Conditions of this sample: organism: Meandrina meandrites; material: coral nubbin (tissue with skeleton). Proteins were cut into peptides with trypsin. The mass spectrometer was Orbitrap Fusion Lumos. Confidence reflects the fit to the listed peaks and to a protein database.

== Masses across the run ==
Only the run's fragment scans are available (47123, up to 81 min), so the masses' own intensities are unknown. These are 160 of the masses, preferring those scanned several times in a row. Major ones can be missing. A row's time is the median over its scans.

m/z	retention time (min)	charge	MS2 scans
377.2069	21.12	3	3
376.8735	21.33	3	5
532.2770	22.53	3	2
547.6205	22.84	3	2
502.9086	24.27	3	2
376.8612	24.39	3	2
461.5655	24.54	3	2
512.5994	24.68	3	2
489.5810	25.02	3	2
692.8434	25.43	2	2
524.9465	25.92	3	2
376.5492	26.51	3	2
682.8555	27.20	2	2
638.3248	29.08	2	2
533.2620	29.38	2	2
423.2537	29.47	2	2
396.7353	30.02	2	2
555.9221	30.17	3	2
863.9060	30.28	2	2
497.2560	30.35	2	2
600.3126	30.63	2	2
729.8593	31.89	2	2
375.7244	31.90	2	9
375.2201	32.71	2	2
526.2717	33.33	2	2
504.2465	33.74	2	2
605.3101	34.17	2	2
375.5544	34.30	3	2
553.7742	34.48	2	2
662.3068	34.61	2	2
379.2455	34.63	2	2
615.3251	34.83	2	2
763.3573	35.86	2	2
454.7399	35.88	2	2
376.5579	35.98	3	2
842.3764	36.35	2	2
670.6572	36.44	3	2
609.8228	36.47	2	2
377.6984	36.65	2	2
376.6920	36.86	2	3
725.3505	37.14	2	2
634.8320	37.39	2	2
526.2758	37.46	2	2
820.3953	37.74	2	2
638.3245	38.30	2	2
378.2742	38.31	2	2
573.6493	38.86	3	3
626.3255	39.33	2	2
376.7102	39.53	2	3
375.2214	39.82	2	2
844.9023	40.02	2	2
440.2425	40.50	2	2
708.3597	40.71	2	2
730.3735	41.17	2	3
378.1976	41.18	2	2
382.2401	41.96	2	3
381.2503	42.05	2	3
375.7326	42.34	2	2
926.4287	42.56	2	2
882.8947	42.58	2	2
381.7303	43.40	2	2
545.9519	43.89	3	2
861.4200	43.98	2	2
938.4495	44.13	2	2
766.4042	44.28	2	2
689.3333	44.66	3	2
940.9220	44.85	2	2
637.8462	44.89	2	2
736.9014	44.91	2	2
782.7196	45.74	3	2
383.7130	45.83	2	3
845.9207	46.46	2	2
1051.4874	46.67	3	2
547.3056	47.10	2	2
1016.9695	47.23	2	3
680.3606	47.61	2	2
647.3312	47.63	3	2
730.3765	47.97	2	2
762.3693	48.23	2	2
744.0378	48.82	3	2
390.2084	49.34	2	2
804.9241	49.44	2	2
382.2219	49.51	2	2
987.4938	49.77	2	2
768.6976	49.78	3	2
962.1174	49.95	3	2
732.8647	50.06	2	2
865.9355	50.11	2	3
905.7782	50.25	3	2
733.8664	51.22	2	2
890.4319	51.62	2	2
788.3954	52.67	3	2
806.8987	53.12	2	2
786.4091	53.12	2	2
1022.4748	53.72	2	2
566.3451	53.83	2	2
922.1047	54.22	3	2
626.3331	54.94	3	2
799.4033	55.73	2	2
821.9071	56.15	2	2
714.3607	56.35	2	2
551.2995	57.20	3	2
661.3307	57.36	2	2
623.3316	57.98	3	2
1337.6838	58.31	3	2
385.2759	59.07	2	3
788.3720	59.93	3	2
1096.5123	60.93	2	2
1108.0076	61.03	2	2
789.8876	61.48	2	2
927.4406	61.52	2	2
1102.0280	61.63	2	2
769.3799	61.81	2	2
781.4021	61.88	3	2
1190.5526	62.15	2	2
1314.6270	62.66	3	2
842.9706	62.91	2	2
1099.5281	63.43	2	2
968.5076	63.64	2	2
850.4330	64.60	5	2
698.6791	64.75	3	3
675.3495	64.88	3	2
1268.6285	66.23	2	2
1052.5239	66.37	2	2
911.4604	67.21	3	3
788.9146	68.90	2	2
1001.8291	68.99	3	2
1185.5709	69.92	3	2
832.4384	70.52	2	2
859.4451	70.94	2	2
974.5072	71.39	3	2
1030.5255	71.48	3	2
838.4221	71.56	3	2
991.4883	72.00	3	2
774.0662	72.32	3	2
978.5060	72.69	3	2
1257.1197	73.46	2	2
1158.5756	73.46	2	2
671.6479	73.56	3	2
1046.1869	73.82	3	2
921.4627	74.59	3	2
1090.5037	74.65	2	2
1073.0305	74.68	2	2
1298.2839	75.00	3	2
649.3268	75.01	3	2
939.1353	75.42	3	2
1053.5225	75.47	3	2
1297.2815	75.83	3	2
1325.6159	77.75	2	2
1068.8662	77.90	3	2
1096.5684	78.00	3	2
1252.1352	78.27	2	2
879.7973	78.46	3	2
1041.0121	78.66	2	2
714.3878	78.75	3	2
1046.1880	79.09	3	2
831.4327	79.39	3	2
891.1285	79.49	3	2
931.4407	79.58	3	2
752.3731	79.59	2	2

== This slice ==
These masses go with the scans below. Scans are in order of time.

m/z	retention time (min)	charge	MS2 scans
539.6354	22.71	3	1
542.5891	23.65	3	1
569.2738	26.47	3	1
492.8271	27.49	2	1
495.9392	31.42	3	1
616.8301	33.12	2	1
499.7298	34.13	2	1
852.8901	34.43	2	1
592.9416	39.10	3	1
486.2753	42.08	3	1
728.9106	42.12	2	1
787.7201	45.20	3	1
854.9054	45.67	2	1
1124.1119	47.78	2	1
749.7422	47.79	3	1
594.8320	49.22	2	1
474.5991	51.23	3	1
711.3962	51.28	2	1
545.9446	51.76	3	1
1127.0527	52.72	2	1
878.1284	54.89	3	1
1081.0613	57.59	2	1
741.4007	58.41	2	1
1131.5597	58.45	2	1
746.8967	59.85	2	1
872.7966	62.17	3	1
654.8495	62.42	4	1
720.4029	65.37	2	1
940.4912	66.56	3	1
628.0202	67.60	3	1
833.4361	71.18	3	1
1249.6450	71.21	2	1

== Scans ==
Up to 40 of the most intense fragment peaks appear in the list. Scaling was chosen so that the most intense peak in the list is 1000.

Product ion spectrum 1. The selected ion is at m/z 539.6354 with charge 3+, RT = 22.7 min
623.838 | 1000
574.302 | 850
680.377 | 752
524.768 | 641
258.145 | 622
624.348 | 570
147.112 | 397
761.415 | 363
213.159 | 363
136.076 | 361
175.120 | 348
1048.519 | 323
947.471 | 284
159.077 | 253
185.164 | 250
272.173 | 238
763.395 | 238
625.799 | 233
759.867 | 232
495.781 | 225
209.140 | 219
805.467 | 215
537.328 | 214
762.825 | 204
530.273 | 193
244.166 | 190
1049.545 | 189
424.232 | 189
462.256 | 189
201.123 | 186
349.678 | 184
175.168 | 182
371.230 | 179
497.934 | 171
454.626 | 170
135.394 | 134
Peak labels:
* 147.112 = y1
* 537.328 = y4
* 624.348 = y5
* 761.415 = y6
* 947.471 = y8
* 1048.519 = y9
* 524.768 = y9(2+)
* 574.302 = y10(2+)
* 623.838 = y11(2+)
* 680.377 = y12(2+)
* 159.077 = b2
* 258.145 = b3
* 371.230 = b4
* 185.164 = internal VL-CO
* 201.123 = internal VT
* 213.159 = internal VL
Best hit: TGVLVVTGEHSPHRK 99%

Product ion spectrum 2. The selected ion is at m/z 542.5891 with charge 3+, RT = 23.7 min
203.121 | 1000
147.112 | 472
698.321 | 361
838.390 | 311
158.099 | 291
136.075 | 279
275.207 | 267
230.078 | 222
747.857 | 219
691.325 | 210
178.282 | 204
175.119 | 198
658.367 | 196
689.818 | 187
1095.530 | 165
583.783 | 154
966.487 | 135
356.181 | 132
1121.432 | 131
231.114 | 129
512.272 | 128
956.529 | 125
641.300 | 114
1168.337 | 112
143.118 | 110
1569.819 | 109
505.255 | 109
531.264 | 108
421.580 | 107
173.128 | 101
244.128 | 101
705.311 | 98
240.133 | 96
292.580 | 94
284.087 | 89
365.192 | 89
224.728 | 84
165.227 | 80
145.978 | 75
Peak labels:
* 147.112 = y1
* 275.207 = y2
* 505.255 = y4
* 691.325 = y6
* 838.390 = y7
* 966.487 = y8
* 1095.530 = y9
* 583.783 = y10(2+)
* 641.300 = y11(2+)
* 698.321 = y12(2+)
* 747.857 = y13(2+)
* 231.114 = b2
* 244.128 = y4-H2O(2+)
* 203.121 = a2
* 230.078 = internal ND
Best hit: MVNDAEKFADDDKK 99%

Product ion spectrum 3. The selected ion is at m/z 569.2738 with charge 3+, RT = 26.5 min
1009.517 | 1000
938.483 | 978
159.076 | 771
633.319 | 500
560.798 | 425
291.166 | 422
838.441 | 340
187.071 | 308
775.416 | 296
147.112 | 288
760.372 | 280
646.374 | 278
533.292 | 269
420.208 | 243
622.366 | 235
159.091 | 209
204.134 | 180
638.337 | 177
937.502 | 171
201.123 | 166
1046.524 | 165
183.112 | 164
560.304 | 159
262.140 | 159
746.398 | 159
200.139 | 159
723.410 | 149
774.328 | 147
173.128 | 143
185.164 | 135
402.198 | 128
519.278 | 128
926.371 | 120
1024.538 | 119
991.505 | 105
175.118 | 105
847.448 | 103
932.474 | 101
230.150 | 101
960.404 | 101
Peak labels:
* 147.112 = y1
* 262.140 = y2
* 519.278 = y4
* 633.319 = y5
* 746.398 = y6
* 932.474 = y7
* 1046.524 = y8
* 638.337 = y10(2+)
* 760.372 = y12(2+)
* 187.071 = b2
* 774.328 = b7
* 960.404 = b8
* 159.076 = a2
* 159.091 = imm. W
Best hit: DADETKNWINEKDK 99%

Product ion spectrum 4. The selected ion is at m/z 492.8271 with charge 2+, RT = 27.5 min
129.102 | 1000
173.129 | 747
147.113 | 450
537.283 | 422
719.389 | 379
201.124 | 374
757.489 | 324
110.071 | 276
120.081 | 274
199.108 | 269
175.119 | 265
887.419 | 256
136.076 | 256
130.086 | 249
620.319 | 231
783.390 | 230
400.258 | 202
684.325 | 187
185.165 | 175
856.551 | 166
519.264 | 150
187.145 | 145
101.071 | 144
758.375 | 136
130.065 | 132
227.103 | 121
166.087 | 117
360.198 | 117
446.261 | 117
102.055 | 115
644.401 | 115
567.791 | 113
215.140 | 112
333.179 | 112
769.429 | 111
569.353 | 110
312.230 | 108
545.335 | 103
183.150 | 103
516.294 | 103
Peak labels:
* 147.113 = y1
* 333.179 = y3
* 446.261 = y4
* 545.335 = y5
* 644.401 = y6
* 757.489 = y7
* 856.551 = y8
* 129.102 = y1-H2O
* 130.086 = y1-NH3
Best hit: KVLVVIADK 99%

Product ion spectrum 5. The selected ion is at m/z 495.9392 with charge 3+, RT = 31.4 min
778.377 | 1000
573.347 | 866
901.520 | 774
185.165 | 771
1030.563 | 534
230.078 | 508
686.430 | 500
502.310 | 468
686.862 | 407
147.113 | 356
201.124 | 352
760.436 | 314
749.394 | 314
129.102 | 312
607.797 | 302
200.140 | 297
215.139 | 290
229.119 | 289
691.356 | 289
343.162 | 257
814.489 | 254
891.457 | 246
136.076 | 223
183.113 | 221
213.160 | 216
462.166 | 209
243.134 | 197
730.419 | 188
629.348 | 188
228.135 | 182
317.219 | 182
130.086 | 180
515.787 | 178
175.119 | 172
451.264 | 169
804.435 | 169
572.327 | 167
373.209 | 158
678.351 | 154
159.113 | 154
Peak labels:
* 175.119 = y1
* 573.347 = y4
* 686.430 = y5
* 814.489 = y6
* 1030.563 = y8
* 515.787 = y8(2+)
* 572.327 = y9(2+)
* 629.348 = y11(2+)
* 229.119 = b2
* 343.162 = b4
* 201.124 = a2
* 228.135 = internal GGL
Best hit: EVGGLSEQIRELR 95%

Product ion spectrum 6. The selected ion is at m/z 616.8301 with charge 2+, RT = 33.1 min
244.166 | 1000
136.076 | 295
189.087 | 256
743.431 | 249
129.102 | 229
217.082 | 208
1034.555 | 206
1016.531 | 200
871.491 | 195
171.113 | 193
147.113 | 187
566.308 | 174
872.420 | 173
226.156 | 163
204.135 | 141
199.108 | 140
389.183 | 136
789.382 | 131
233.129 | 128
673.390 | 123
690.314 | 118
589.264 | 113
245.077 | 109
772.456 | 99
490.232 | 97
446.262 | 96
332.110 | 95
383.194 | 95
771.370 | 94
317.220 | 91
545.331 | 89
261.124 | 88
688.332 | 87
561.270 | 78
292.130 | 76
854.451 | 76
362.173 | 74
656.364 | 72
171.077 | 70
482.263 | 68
Peak labels:
* 147.113 = y1
* 244.166 = y2
* 743.431 = y7
* 871.491 = y8
* 1034.555 = y9
* 566.308 = y10(2+)
* 199.108 = b2
* 362.173 = b3
* 490.232 = b4
* 561.270 = b5
* 690.314 = b6
* 789.382 = b7
* 129.102 = y1-H2O
* 226.156 = y2-H2O
* 771.370 = b7-H2O
* 872.420 = b8-H2O
* 171.113 = a2
* 233.129 = internal PY-CO
* 261.124 = internal PY
* 292.130 = internal YQ
* 389.183 = internal PYQ
* 589.264 = internal PYQAE
* 688.332 = internal PYQAEV
* 136.076 = imm. Y
Best hit: TPYQAEVTVPK 99%

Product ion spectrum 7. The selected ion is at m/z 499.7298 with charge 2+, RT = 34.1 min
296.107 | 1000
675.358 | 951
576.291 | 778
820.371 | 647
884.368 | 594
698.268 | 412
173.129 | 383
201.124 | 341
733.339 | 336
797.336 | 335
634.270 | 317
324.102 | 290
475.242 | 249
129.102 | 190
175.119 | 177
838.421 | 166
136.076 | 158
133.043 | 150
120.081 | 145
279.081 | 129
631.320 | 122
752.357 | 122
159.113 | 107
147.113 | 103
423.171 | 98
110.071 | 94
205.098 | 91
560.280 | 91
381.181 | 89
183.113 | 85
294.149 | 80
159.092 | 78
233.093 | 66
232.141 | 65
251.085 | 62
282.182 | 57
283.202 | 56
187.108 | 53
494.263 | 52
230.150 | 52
Peak labels:
* 175.119 = y1
* 232.141 = y2
* 475.242 = y4
* 576.291 = y5
* 675.358 = y6
* 838.421 = y7
* 324.102 = b2
* 423.171 = b3
* 133.043 = a1
* 296.107 = a2
* 173.129 = internal VT-CO
* 183.113 = internal VT-H2O
* 201.124 = internal VT
* 136.076 = imm. Y
* 159.092 = imm. W
Best hit: C(cam)YVTGWGR 99%

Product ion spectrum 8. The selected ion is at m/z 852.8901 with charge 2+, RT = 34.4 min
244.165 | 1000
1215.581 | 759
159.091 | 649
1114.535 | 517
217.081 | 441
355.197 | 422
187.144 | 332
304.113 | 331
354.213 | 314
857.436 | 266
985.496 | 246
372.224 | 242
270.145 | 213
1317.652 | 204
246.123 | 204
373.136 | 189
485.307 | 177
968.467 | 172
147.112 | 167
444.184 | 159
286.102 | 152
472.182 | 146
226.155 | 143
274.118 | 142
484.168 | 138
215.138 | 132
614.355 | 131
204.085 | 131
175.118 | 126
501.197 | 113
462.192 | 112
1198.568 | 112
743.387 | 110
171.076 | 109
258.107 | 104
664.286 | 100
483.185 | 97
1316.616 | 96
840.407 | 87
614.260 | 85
Peak labels:
* 147.112 = y1
* 244.165 = y2
* 372.224 = y3
* 485.307 = y4
* 614.355 = y5
* 743.387 = y6
* 857.436 = y7
* 985.496 = y8
* 1114.535 = y9
* 1215.581 = y10
* 217.081 = b2
* 304.113 = b3
* 226.155 = y2-H2O
* 354.213 = y3-H2O
* 355.197 = y3-NH3
* 840.407 = y7-NH3
* 968.467 = y8-NH3
* 286.102 = b3-H2O
* 472.182 = b4-H2O
* 246.123 = internal SW-CO
* 258.107 = internal EQ
* 274.118 = internal SW
* 373.136 = internal NEE
* 501.197 = internal EQNE
* 159.091 = imm. W
Best hit: TDSWTEQNEEIQPK 99%

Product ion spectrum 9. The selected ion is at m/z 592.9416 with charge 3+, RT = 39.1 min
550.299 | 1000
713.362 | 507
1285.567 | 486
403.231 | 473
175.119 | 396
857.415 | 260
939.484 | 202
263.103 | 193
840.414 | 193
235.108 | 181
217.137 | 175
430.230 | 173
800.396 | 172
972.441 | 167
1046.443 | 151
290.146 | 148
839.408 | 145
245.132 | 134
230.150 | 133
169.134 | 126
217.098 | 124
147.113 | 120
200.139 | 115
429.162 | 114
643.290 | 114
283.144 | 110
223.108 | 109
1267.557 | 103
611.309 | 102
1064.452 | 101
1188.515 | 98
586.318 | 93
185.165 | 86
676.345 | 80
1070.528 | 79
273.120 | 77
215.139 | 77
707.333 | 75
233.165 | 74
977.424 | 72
Peak labels:
* 175.119 = y1
* 290.146 = y2
* 403.231 = y3
* 550.299 = y4
* 713.362 = y5
* 800.396 = y6
* 857.415 = y7
* 972.441 = y8
* 1188.515 = y10
* 1285.567 = y11
* 643.290 = y11(2+)
* 707.333 = y12(2+)
* 263.103 = b2
* 977.424 = b9
* 1064.452 = b10
* 273.120 = y2-NH3
* 839.408 = y7-H2O
* 1267.557 = y11-H2O
* 1046.443 = b10-H2O
* 235.108 = a2
* 230.150 = internal TK
* 429.162 = internal PSED
Best hit: FDTKPSEDGSYFIDR 99%

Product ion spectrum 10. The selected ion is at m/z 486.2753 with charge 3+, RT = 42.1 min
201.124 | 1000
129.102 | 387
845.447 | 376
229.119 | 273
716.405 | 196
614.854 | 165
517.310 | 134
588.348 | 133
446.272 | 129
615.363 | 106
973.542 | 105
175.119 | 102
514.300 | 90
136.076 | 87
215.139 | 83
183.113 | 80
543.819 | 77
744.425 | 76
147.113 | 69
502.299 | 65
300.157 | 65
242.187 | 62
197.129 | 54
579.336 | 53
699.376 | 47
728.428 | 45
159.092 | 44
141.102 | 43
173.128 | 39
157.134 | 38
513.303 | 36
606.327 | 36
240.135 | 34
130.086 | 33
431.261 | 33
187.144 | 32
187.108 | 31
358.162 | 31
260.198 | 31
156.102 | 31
Peak labels:
* 175.119 = y1
* 446.272 = y4
* 517.310 = y5
* 588.348 = y6
* 716.405 = y7
* 845.447 = y8
* 973.542 = y9
* 543.819 = y10(2+)
* 579.336 = y11(2+)
* 614.854 = y12(2+)
* 229.119 = b2
* 300.157 = b3
* 699.376 = y7-NH3
* 201.124 = a2
* 187.144 = internal LT-CO
* 197.129 = internal LT-H2O
* 215.139 = internal LT
* 242.187 = internal LK
Best hit: DLAALKEQAAGLTR 99%

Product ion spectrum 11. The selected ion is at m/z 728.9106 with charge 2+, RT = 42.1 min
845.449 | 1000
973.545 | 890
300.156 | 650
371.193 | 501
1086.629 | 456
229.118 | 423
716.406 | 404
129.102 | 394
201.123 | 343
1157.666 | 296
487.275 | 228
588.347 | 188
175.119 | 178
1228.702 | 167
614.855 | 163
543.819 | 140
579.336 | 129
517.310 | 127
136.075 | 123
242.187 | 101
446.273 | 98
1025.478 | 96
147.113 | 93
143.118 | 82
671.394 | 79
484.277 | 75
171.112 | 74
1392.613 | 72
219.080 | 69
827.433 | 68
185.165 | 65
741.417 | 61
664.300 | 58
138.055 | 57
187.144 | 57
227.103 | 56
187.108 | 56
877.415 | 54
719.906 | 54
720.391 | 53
The same neutral mass as scan 10, in a different charge state and at about the same time. Recurring here: that scan's y5, y6, y7, y8, y9, y10(2+), y11(2+) and y12(2+).
Peak labels:
* 175.119 = y1
* 446.273 = y4
* 517.310 = y5
* 588.347 = y6
* 716.406 = y7
* 845.449 = y8
* 973.545 = y9
* 487.275 = y9(2+)
* 1086.629 = y10
* 543.819 = y10(2+)
* 1157.666 = y11
* 579.336 = y11(2+)
* 1228.702 = y12
* 614.855 = y12(2+)
* 671.394 = y13(2+)
* 229.118 = b2
* 300.156 = b3
* 371.193 = b4
* 484.277 = b5
* 741.417 = b7
* 827.433 = y8-H2O
* 201.123 = a2
* 719.906 = prec-H2O(2+)
* 720.391 = prec-NH3(2+)
* 143.118 = internal GL-CO
* 171.112 = internal GL
* 242.187 = internal LK
Best hit: DLAALKEQAAGLTR 99%

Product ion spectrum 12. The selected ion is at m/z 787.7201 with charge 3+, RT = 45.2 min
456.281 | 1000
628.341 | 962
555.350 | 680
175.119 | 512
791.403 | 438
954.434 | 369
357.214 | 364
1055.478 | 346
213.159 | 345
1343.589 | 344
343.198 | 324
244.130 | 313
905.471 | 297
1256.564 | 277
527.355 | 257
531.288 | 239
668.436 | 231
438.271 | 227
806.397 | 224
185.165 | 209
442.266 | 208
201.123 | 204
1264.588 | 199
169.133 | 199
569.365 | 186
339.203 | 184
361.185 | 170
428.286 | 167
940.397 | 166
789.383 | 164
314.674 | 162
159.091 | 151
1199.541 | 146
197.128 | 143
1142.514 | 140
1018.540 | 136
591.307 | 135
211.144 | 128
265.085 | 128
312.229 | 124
Peak labels:
* 175.119 = y1
* 954.434 = y8
* 1055.478 = y9
* 1142.514 = y10
* 1199.541 = y11
* 1256.564 = y12
* 1343.589 = y13
* 244.130 = b2
* 357.214 = b3
* 591.307 = b5
* 806.397 = b7
* 905.471 = b8
* 1018.540 = b9
* 339.203 = b3-H2O
* 789.383 = b7-NH3
Best hit: KDLYANTVLSGGSTM(ox)YPGISDR 90%; alternatively KDLYANTVLSGGSTMYP(ox)GISDR 10%
These differ only in where the modification sits.

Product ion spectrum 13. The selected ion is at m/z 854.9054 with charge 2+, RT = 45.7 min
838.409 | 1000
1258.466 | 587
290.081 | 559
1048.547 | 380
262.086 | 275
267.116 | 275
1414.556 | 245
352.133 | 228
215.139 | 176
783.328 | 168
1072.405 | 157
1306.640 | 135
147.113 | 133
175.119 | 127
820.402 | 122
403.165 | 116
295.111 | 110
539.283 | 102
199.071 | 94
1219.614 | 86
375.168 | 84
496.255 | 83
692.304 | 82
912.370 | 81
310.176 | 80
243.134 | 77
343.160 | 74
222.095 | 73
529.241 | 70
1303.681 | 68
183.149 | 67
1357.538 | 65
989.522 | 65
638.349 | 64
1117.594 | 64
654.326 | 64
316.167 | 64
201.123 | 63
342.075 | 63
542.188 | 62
Peak labels:
* 147.113 = y1
* 310.176 = y2
* 496.255 = y3
* 654.326 = y5
* 1048.547 = y9
* 1219.614 = y11
* 1306.640 = y12
* 290.081 = b2
* 403.165 = b3
* 262.086 = a2
* 375.168 = a3
Best hit: C(cam)EISGNPVPTGTWYK 99%

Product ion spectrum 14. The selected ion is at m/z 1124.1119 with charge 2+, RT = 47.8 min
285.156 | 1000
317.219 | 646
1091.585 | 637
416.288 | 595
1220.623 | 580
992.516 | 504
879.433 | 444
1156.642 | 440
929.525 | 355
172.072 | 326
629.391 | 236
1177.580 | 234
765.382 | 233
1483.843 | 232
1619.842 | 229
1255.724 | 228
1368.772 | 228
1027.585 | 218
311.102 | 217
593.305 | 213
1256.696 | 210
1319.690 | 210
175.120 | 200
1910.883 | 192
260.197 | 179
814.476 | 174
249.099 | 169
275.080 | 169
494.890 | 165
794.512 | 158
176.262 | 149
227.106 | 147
Peak labels:
* 260.197 = y2
* 317.219 = y3
* 416.288 = y4
* 629.391 = y6
* 814.476 = y8
* 1027.585 = y10
* 1156.642 = y11
* 1255.724 = y12
* 1368.772 = y13
* 172.072 = b2
* 285.156 = b3
* 765.382 = b7
* 879.433 = b8
* 992.516 = b9
* 1091.585 = b10
* 1220.623 = b11
* 1319.690 = b12
Best hit: NGLLTEHNLVEVNGQNVVGLK 99%

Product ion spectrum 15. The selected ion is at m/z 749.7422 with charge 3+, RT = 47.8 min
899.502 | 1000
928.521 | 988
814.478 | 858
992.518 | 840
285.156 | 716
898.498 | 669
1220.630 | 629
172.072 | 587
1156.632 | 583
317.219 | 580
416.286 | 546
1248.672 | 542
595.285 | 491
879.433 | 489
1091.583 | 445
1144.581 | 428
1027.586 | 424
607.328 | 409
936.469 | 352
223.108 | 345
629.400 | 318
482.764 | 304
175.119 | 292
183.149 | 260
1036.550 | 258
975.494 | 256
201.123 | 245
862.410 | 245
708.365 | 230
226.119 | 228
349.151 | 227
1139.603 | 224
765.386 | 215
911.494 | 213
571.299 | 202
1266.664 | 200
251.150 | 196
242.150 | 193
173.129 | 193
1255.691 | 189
The same neutral mass as scan 14, at another charge and at about the same time. The peaks in common include scan 14's b10, b11, y3, y4, y6, y8, y10 and y11.
Peak labels:
* 317.219 = y3
* 416.286 = y4
* 629.400 = y6
* 814.478 = y8
* 928.521 = y9
* 1027.586 = y10
* 1156.632 = y11
* 1255.691 = y12
* 172.072 = b2
* 285.156 = b3
* 765.386 = b7
* 879.433 = b8
* 992.518 = b9
* 1091.583 = b10
* 1220.630 = b11
* 911.494 = y9-NH3
* 1139.603 = y11-NH3
* 862.410 = b8-NH3
* 975.494 = b9-NH3
* 708.365 = b13-H2O(2+)
Best hit: NGLLTEHNLVEVNGQNVVGLK 99%

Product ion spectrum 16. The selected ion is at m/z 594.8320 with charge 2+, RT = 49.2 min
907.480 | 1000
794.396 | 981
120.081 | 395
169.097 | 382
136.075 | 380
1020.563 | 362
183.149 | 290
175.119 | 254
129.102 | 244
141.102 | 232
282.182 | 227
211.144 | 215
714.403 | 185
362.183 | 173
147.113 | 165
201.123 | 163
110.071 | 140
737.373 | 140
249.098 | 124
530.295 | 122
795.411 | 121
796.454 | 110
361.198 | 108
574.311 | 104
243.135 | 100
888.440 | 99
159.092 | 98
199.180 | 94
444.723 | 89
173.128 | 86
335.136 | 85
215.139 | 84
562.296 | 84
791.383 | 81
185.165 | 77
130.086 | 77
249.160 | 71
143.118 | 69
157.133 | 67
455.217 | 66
Peak labels:
* 175.119 = y1
* 574.311 = y4
* 737.373 = y5
* 794.396 = y6
* 907.480 = y7
* 1020.563 = y8
* 169.097 = b2
* 282.182 = b3
* 141.102 = a2
* 183.149 = internal PI-CO
* 211.144 = internal PI
* 136.075 = imm. Y
* 159.092 = imm. W
Best hit: APILGYWNVR 99%

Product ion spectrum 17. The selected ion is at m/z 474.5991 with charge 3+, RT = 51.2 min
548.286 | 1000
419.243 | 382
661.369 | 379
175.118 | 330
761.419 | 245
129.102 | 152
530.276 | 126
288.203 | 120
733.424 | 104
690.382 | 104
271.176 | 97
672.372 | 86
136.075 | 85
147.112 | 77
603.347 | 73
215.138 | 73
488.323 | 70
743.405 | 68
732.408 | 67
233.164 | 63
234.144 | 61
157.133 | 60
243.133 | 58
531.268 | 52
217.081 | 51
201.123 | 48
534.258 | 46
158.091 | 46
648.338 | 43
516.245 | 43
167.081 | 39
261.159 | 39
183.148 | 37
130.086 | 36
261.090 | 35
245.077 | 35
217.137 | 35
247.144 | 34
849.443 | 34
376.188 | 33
Peak labels:
* 175.118 = y1
* 288.203 = y2
* 419.243 = y3
* 548.286 = y4
* 661.369 = y5
* 732.408 = y6
* 488.323 = b4
* 603.347 = b5
* 690.382 = b6
* 761.419 = b7
* 158.091 = y1-NH3
* 271.176 = y2-NH3
* 530.276 = y4-H2O
* 672.372 = b6-H2O
* 743.405 = b7-H2O
* 733.424 = a7
* 215.138 = internal IE-CO
* 233.164 = internal FI-CO
* 243.133 = internal IE
* 247.144 = internal VF
* 261.090 = internal EM
* 261.159 = internal FI
* 376.188 = internal FID
Best hit: KVFIDSAIEMLR 99%

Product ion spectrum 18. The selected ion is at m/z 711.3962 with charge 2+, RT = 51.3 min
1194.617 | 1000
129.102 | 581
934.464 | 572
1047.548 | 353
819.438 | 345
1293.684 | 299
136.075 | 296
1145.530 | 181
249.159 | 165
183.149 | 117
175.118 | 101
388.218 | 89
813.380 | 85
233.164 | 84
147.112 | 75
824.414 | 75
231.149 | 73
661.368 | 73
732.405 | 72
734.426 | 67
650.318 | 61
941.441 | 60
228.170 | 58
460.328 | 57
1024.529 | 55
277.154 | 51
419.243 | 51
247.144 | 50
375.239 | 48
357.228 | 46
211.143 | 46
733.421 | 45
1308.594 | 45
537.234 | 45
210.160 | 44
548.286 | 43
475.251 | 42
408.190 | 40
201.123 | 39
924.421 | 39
The same neutral mass as scan 17, at another charge and at about the same time. Shared peaks include that scan's y1, y3, y4, y5 and y6.
Peak labels:
* 175.118 = y1
* 419.243 = y3
* 548.286 = y4
* 661.368 = y5
* 732.405 = y6
* 819.438 = y7
* 934.464 = y8
* 1047.548 = y9
* 1194.617 = y10
* 1293.684 = y11
* 228.170 = b2
* 375.239 = b3
* 210.160 = b2-H2O
* 211.143 = b2-NH3
* 357.228 = b3-H2O
* 247.144 = internal VF
* 475.251 = internal VFID
Best hit: KVFIDSAIEMLR 99%

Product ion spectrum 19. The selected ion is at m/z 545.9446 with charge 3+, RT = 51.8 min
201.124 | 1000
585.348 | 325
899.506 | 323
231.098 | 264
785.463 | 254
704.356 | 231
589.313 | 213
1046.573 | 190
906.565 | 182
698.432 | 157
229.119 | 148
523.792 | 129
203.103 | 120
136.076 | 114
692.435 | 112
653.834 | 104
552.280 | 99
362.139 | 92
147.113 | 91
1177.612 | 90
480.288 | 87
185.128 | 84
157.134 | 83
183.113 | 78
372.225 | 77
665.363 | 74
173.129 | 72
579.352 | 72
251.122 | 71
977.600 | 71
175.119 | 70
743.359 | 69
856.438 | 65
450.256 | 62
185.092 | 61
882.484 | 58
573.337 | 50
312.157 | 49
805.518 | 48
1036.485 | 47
Peak labels:
* 147.113 = y1
* 372.225 = y3
* 585.348 = y5
* 698.432 = y6
* 785.463 = y7
* 899.506 = y8
* 450.256 = y8(2+)
* 1046.573 = y9
* 523.792 = y9(2+)
* 1177.612 = y10
* 589.313 = y10(2+)
* 653.834 = y11(2+)
* 704.356 = y12(2+)
* 229.119 = b2
* 882.484 = y8-NH3
* 312.157 = b3-H2O
* 201.124 = a2
* 203.103 = internal TE-CO
* 231.098 = internal TE
* 362.139 = internal TEM
Best hit: DLTEMFNSLGRPQK 99%

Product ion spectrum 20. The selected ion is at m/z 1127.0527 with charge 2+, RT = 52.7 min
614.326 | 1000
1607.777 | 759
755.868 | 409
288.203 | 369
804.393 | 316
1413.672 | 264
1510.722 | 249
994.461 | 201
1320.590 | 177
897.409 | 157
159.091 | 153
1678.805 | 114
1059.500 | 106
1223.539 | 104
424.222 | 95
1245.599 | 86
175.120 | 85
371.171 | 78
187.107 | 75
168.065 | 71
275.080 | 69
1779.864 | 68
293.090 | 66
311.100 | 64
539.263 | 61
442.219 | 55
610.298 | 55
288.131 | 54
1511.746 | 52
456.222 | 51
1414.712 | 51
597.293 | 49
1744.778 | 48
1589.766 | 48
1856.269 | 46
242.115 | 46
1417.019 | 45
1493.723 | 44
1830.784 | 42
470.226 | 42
Peak labels: -
Best hit: not identified

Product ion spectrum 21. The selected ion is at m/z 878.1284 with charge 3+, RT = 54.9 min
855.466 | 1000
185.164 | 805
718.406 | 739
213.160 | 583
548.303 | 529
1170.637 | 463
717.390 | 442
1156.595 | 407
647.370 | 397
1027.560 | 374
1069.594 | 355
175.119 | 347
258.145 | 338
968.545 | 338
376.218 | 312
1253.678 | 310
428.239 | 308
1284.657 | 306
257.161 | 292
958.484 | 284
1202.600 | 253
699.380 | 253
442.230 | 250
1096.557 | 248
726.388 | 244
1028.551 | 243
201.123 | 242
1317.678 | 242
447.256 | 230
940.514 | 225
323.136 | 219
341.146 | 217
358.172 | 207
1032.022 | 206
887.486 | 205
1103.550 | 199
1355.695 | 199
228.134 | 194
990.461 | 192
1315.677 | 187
Peak labels:
* 376.218 = y3
* 447.256 = y4
* 548.303 = y5
* 647.370 = y6
* 718.406 = y7
* 855.466 = y8
* 428.239 = y8(2+)
* 968.545 = y9
* 1069.594 = y10
* 1170.637 = y11
* 1317.678 = y12
* 958.484 = y18(2+)
* 1032.022 = y19(2+)
* 213.160 = b2
* 442.230 = b4
* 717.390 = b6
* 887.486 = b8
* 1202.600 = b11
* 1315.677 = b12
* 257.161 = y2-H2O
* 258.145 = y2-NH3
* 1253.678 = y12-CH4SO
* 699.380 = b6-H2O
* 185.164 = a2
* 201.123 = internal VT
* 228.134 = internal LN
* 358.172 = internal NDK
Best hit: VLNDKFGIEEGLM(ox)TTIHAVTATQK 99%

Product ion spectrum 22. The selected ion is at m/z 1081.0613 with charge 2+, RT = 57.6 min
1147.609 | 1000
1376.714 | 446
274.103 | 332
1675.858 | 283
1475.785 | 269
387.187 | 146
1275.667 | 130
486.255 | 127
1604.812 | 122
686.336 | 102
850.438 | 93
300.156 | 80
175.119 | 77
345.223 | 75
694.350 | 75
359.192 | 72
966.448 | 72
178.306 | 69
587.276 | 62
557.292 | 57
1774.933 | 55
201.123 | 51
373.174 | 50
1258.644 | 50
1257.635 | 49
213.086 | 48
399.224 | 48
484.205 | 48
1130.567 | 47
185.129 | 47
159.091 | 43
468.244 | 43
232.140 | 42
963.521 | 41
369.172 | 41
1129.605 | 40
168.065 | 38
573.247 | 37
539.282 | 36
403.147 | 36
Peak labels:
* 175.119 = y1
* 232.140 = y2
* 345.223 = y3
* 694.350 = y6
* 850.438 = y8
* 963.521 = y9
* 1147.609 = y11
* 1275.667 = y12
* 1376.714 = y13
* 1475.785 = y14
* 1604.812 = y15
* 1675.858 = y16
* 1774.933 = y17
* 274.103 = b3
* 387.187 = b4
* 486.255 = b5
* 557.292 = b6
* 686.336 = b7
* 1129.605 = y11-H2O
* 1258.644 = y12-NH3
* 369.172 = b4-H2O
* 468.244 = b5-H2O
* 539.282 = b6-H2O
* 359.192 = a4
* 185.129 = internal AL
* 201.123 = internal VT
* 300.156 = internal DAL
* 399.224 = internal DALV
Best hit: SDALVAEVTQPSLGVGYEIGR 99%

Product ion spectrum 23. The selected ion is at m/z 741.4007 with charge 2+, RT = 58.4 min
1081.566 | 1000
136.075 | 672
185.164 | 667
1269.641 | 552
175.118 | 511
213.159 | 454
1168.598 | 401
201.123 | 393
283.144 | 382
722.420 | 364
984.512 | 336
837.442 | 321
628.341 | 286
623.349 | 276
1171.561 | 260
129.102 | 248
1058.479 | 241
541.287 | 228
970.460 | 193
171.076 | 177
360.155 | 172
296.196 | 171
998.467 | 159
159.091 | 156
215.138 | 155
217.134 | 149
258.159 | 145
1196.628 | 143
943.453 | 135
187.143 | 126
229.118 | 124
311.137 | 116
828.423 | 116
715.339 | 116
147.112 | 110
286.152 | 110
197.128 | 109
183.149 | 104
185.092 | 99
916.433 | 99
Peak labels:
* 175.118 = y1
* 623.349 = y5
* 722.420 = y6
* 837.442 = y7
* 984.512 = y8
* 1081.566 = y9
* 541.287 = y9(2+)
* 1168.598 = y10
* 1269.641 = y11
* 213.159 = b2
* 296.196 = b3-H2O
* 185.164 = a2
* 185.092 = internal SP
* 187.143 = internal LT-CO
* 197.128 = internal LT-H2O
* 215.138 = internal LT
* 360.155 = internal PFD
* 136.075 = imm. Y
Best hit: VLTSPFDVYATLR 90%

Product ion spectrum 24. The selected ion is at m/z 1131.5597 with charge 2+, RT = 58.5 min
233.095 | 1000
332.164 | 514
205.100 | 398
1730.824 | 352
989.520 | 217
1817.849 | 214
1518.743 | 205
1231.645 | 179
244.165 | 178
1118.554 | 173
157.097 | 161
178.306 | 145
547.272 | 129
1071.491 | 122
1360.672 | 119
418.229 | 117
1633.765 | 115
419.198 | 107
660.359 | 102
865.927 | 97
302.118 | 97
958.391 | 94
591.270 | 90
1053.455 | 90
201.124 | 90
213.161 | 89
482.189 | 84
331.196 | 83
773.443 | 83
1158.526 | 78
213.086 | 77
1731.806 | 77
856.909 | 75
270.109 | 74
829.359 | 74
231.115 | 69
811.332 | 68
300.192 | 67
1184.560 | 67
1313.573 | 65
Peak labels:
* 244.165 = y2
* 331.196 = y3
* 1118.554 = y10
* 1231.645 = y11
* 1360.672 = y12
* 1518.743 = y14
* 1633.765 = y15
* 1730.824 = y16
* 865.927 = y16(2+)
* 1817.849 = y17
* 233.095 = b2
* 332.164 = b3
* 856.909 = y16-H2O(2+)
* 205.100 = a2
* 201.124 = internal IS
* 213.086 = internal PD
* 213.161 = internal VI
* 231.115 = internal MV
* 270.109 = internal PDG
* 300.192 = internal VIS
Best hit: TMVISPDGTELDSEIIETSPK 99%

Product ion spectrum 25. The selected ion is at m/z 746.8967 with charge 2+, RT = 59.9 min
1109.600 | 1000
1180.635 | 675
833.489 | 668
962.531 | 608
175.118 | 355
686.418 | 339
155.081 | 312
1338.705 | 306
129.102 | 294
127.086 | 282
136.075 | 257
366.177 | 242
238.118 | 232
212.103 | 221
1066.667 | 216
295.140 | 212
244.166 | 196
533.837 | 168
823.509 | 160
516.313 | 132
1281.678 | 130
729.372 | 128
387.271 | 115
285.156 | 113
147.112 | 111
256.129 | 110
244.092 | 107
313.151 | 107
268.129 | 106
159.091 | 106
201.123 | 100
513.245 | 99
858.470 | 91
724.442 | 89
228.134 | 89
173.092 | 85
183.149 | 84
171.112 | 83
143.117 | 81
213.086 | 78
Peak labels:
* 175.118 = y1
* 387.271 = y3
* 516.313 = y4
* 686.418 = y6
* 833.489 = y7
* 962.531 = y8
* 1109.600 = y9
* 1180.635 = y10
* 1281.678 = y11
* 1338.705 = y12
* 155.081 = b2
* 212.103 = b3
* 313.151 = b4
* 295.140 = b4-H2O
* 366.177 = b5-H2O
* 513.245 = b6-H2O
* 127.086 = a2
* 285.156 = a4
* 143.117 = internal GI-CO
* 171.112 = internal GI
* 173.092 = internal TA
* 238.118 = internal PGT-H2O
* 256.129 = internal PGT
Best hit: GPGTAFEFGIELVR 99%

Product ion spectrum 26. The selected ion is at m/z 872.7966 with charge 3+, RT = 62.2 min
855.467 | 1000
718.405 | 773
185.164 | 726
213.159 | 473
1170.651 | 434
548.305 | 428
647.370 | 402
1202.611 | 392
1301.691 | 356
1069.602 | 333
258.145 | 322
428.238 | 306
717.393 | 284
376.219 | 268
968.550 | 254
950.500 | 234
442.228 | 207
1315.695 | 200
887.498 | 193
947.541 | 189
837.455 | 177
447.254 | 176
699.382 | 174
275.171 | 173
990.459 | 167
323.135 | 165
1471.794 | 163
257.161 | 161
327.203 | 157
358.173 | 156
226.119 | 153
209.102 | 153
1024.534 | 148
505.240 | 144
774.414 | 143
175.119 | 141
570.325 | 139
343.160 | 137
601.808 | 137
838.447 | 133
Relative to scan 21, the neutral mass is about 16.00 Da lighter. The peaks in common include scan 21's y5, y6, y7, y8, y8(2+), y9, y10 and y11. Shifted by that mass, divided by the ion's charge: that scan's y12 to 1301.691, y18(2+) to 950.500.
Peak labels:
* 275.171 = y2
* 376.219 = y3
* 447.254 = y4
* 548.305 = y5
* 647.370 = y6
* 718.405 = y7
* 855.467 = y8
* 428.238 = y8(2+)
* 968.550 = y9
* 1069.602 = y10
* 1170.651 = y11
* 1301.691 = y12
* 1471.794 = y14
* 950.500 = y18(2+)
* 213.159 = b2
* 327.203 = b3
* 442.228 = b4
* 570.325 = b5
* 717.393 = b6
* 774.414 = b7
* 887.498 = b8
* 1202.611 = b11
* 601.808 = b11(2+)
* 1315.695 = b12
* 257.161 = y2-H2O
* 258.145 = y2-NH3
* 837.455 = y8-H2O
* 838.447 = y8-NH3
* 699.382 = b6-H2O
* 185.164 = a2
* 209.102 = internal HA
* 343.160 = internal LND
* 358.173 = internal NDK
* 505.240 = internal NDKF
Best hit: VLNDKFGIEEGLMTTIHAVTATQK 99%

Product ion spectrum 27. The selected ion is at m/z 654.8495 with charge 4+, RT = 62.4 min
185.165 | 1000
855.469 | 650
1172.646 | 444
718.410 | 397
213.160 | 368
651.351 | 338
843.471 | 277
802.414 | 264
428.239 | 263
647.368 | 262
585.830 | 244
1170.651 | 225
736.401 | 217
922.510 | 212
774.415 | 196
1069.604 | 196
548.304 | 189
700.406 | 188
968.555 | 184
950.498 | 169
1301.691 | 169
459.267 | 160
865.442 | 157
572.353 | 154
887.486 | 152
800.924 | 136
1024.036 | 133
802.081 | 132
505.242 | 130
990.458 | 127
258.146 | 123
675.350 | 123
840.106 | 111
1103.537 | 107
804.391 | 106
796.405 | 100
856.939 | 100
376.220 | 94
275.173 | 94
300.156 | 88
Same neutral mass as scan 26, at another charge and at about the same time. Recurring here: that scan's y7, y8, y8(2+), y9, y10, y11, y12 and y18(2+).
Peak labels:
* 275.173 = y2
* 376.220 = y3
* 548.304 = y5
* 647.368 = y6
* 718.410 = y7
* 855.469 = y8
* 428.239 = y8(2+)
* 968.555 = y9
* 1069.604 = y10
* 1170.651 = y11
* 585.830 = y11(2+)
* 1301.691 = y12
* 651.351 = y12(2+)
* 736.401 = y14(2+)
* 800.924 = y15(2+)
* 865.442 = y16(2+)
* 950.498 = y18(2+)
* 1024.036 = y19(2+)
* 802.081 = y22(3+)
* 213.160 = b2
* 774.415 = b7
* 258.146 = y2-NH3
* 700.406 = y7-H2O
* 856.939 = y16-NH3(2+)
* 185.165 = a2
* 300.156 = internal GIE
* 505.242 = internal NDKF
* 802.414 = y22(3+) iso1
Best hit: VLNDKFGIEEGLMTTIHAVTATQK 99%

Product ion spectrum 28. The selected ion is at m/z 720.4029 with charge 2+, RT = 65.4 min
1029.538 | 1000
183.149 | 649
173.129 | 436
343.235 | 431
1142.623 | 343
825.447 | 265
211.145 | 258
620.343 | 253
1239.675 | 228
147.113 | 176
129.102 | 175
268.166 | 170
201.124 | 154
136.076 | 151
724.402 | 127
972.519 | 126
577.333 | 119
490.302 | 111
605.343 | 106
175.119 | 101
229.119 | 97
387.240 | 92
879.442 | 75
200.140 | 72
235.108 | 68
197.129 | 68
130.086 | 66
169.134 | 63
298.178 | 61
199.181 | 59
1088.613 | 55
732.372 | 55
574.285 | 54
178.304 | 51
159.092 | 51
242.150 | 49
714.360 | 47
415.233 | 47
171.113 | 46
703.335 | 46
Peak labels:
* 147.113 = y1
* 343.235 = y3
* 490.302 = y4
* 577.333 = y5
* 724.402 = y6
* 825.447 = y7
* 972.519 = y8
* 1029.538 = y9
* 1142.623 = y10
* 1239.675 = y11
* 620.343 = y11(2+)
* 201.124 = b2
* 298.178 = b3
* 129.102 = y1-H2O
* 130.086 = y1-NH3
* 173.129 = a2
* 169.134 = internal PV-CO
* 171.113 = internal LG
* 183.149 = internal LP-CO
* 197.129 = internal PV
* 211.145 = internal LP
* 235.108 = internal FS
* 268.166 = internal PLG
* 415.233 = internal PLGF
Best hit: SLPLGFTFSFPVK 99%

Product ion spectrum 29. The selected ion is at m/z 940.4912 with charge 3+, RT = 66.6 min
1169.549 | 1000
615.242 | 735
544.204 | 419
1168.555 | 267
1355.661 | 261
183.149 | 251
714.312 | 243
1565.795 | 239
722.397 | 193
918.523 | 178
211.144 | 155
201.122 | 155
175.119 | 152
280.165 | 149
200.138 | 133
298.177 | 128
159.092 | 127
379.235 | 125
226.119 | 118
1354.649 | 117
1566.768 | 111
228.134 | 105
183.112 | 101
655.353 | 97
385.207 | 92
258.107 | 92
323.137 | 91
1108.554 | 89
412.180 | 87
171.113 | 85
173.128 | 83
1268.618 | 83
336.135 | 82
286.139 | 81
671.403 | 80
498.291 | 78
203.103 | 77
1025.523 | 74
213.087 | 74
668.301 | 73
Peak labels: -
Best hit: unassigned

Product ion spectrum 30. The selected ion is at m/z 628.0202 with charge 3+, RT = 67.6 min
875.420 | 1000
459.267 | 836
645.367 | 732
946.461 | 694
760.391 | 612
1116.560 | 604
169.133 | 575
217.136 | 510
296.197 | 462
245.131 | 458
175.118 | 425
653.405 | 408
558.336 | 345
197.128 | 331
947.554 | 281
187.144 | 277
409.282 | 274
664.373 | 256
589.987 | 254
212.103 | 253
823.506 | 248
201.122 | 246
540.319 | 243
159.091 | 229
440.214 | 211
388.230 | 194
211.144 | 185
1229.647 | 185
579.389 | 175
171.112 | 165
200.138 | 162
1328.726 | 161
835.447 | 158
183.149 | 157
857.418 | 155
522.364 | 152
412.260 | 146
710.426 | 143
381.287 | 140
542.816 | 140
Peak labels:
* 175.118 = y1
* 388.230 = y3
* 459.267 = y4
* 558.336 = y5
* 645.367 = y6
* 760.391 = y7
* 875.420 = y8
* 946.461 = y9
* 1116.560 = y11
* 1229.647 = y12
* 1328.726 = y13
* 245.131 = b2
* 653.405 = b6
* 823.506 = b8
* 857.418 = y8-H2O
* 217.136 = a2
* 169.133 = internal PV-CO
* 171.112 = internal IG
* 183.149 = internal LP-CO
* 197.128 = internal PV
* 211.144 = internal LP
* 296.197 = internal PVV
* 409.282 = internal LPVV
* 579.389 = internal PVVIGL
Best hit: LMLPVVIGLADDSVANVR 99%

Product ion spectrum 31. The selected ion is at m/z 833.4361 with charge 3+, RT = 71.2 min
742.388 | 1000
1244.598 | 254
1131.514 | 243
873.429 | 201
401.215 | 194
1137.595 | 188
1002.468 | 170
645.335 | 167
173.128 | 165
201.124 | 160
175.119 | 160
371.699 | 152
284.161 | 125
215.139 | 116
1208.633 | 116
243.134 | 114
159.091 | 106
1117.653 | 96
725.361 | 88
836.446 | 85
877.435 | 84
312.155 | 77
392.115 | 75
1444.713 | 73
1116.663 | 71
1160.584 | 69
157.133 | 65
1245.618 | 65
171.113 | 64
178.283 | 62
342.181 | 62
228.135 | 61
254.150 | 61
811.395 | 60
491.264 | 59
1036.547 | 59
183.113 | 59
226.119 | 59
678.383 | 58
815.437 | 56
Peak labels:
* 175.119 = y1
* 401.215 = y3
* 645.335 = y5
* 742.388 = y6
* 371.699 = y6(2+)
* 873.429 = y7
* 1002.468 = y8
* 1131.514 = y9
* 1244.598 = y10
* 1444.713 = y12
* 201.124 = b2
* 725.361 = y6-NH3
* 183.113 = b2-H2O
* 284.161 = b3-H2O
* 173.128 = a2
* 171.113 = internal VA
* 215.139 = internal LE-CO
* 243.134 = internal LE
* 312.155 = internal PDV
* 342.181 = internal PPF
Best hit: LSTVASPDVLATVLEEMPPFPER 90%

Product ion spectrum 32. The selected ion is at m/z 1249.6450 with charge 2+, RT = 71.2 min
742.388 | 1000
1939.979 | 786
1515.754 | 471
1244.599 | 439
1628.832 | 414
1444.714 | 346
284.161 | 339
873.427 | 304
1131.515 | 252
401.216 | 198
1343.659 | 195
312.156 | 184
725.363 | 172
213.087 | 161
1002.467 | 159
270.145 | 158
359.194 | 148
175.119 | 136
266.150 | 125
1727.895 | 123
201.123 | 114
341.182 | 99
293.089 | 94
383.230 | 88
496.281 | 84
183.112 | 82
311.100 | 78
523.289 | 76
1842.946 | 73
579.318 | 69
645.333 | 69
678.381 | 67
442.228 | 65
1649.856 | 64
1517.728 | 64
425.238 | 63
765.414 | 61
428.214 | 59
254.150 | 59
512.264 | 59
The same neutral mass as scan 31, at another charge and at about the same time. Shared peaks include that scan's y3, y5, y6, y7, y8, y9, y10 and y12.
Peak labels:
* 175.119 = y1
* 401.216 = y3
* 645.333 = y5
* 742.388 = y6
* 873.427 = y7
* 1002.467 = y8
* 1131.515 = y9
* 1244.599 = y10
* 1343.659 = y11
* 1444.714 = y12
* 1515.754 = y13
* 1628.832 = y14
* 1727.895 = y15
* 1842.946 = y16
* 1939.979 = y17
* 201.123 = b2
* 725.363 = y6-NH3
* 183.112 = b2-H2O
* 284.161 = b3-H2O
* 383.230 = b4-H2O
* 213.087 = internal PD
* 312.156 = internal PDV
* 359.194 = internal STVA
* 425.238 = internal PDVL
Best hit: LSTVASPDVLATVLEEMPPFPER 99%

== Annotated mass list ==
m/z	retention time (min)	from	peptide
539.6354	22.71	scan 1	TGVLVVTGEHSPHRK
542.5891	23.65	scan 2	MVNDAEKFADDDKK
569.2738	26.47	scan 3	DADETKNWINEKDK
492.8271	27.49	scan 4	KVLVVIADK
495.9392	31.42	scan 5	EVGGLSEQIRELR
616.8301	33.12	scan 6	TPYQAEVTVPK
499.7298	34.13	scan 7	C(cam)YVTGWGR
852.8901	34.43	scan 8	TDSWTEQNEEIQPK
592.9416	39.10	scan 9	FDTKPSEDGSYFIDR
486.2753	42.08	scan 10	DLAALKEQAAGLTR
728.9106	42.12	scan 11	DLAALKEQAAGLTR
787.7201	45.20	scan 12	KDLYANTVLSGGSTM(ox)YPGISDR (site uncertain)
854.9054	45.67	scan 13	C(cam)EISGNPVPTGTWYK
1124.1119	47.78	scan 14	NGLLTEHNLVEVNGQNVVGLK
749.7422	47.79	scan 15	NGLLTEHNLVEVNGQNVVGLK
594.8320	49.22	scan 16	APILGYWNVR
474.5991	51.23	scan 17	KVFIDSAIEMLR
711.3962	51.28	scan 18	KVFIDSAIEMLR
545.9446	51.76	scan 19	DLTEMFNSLGRPQK
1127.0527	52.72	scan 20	not assigned
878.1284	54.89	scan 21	VLNDKFGIEEGLM(ox)TTIHAVTATQK
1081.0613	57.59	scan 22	SDALVAEVTQPSLGVGYEIGR
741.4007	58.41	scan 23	VLTSPFDVYATLR
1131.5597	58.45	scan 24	TMVISPDGTELDSEIIETSPK
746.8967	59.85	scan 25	GPGTAFEFGIELVR
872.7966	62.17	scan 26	VLNDKFGIEEGLMTTIHAVTATQK
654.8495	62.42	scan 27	VLNDKFGIEEGLMTTIHAVTATQK
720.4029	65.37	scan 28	SLPLGFTFSFPVK
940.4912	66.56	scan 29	not assigned
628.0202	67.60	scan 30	LMLPVVIGLADDSVANVR
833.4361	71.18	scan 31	LSTVASPDVLATVLEEMPPFPER
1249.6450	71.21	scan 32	LSTVASPDVLATVLEEMPPFPER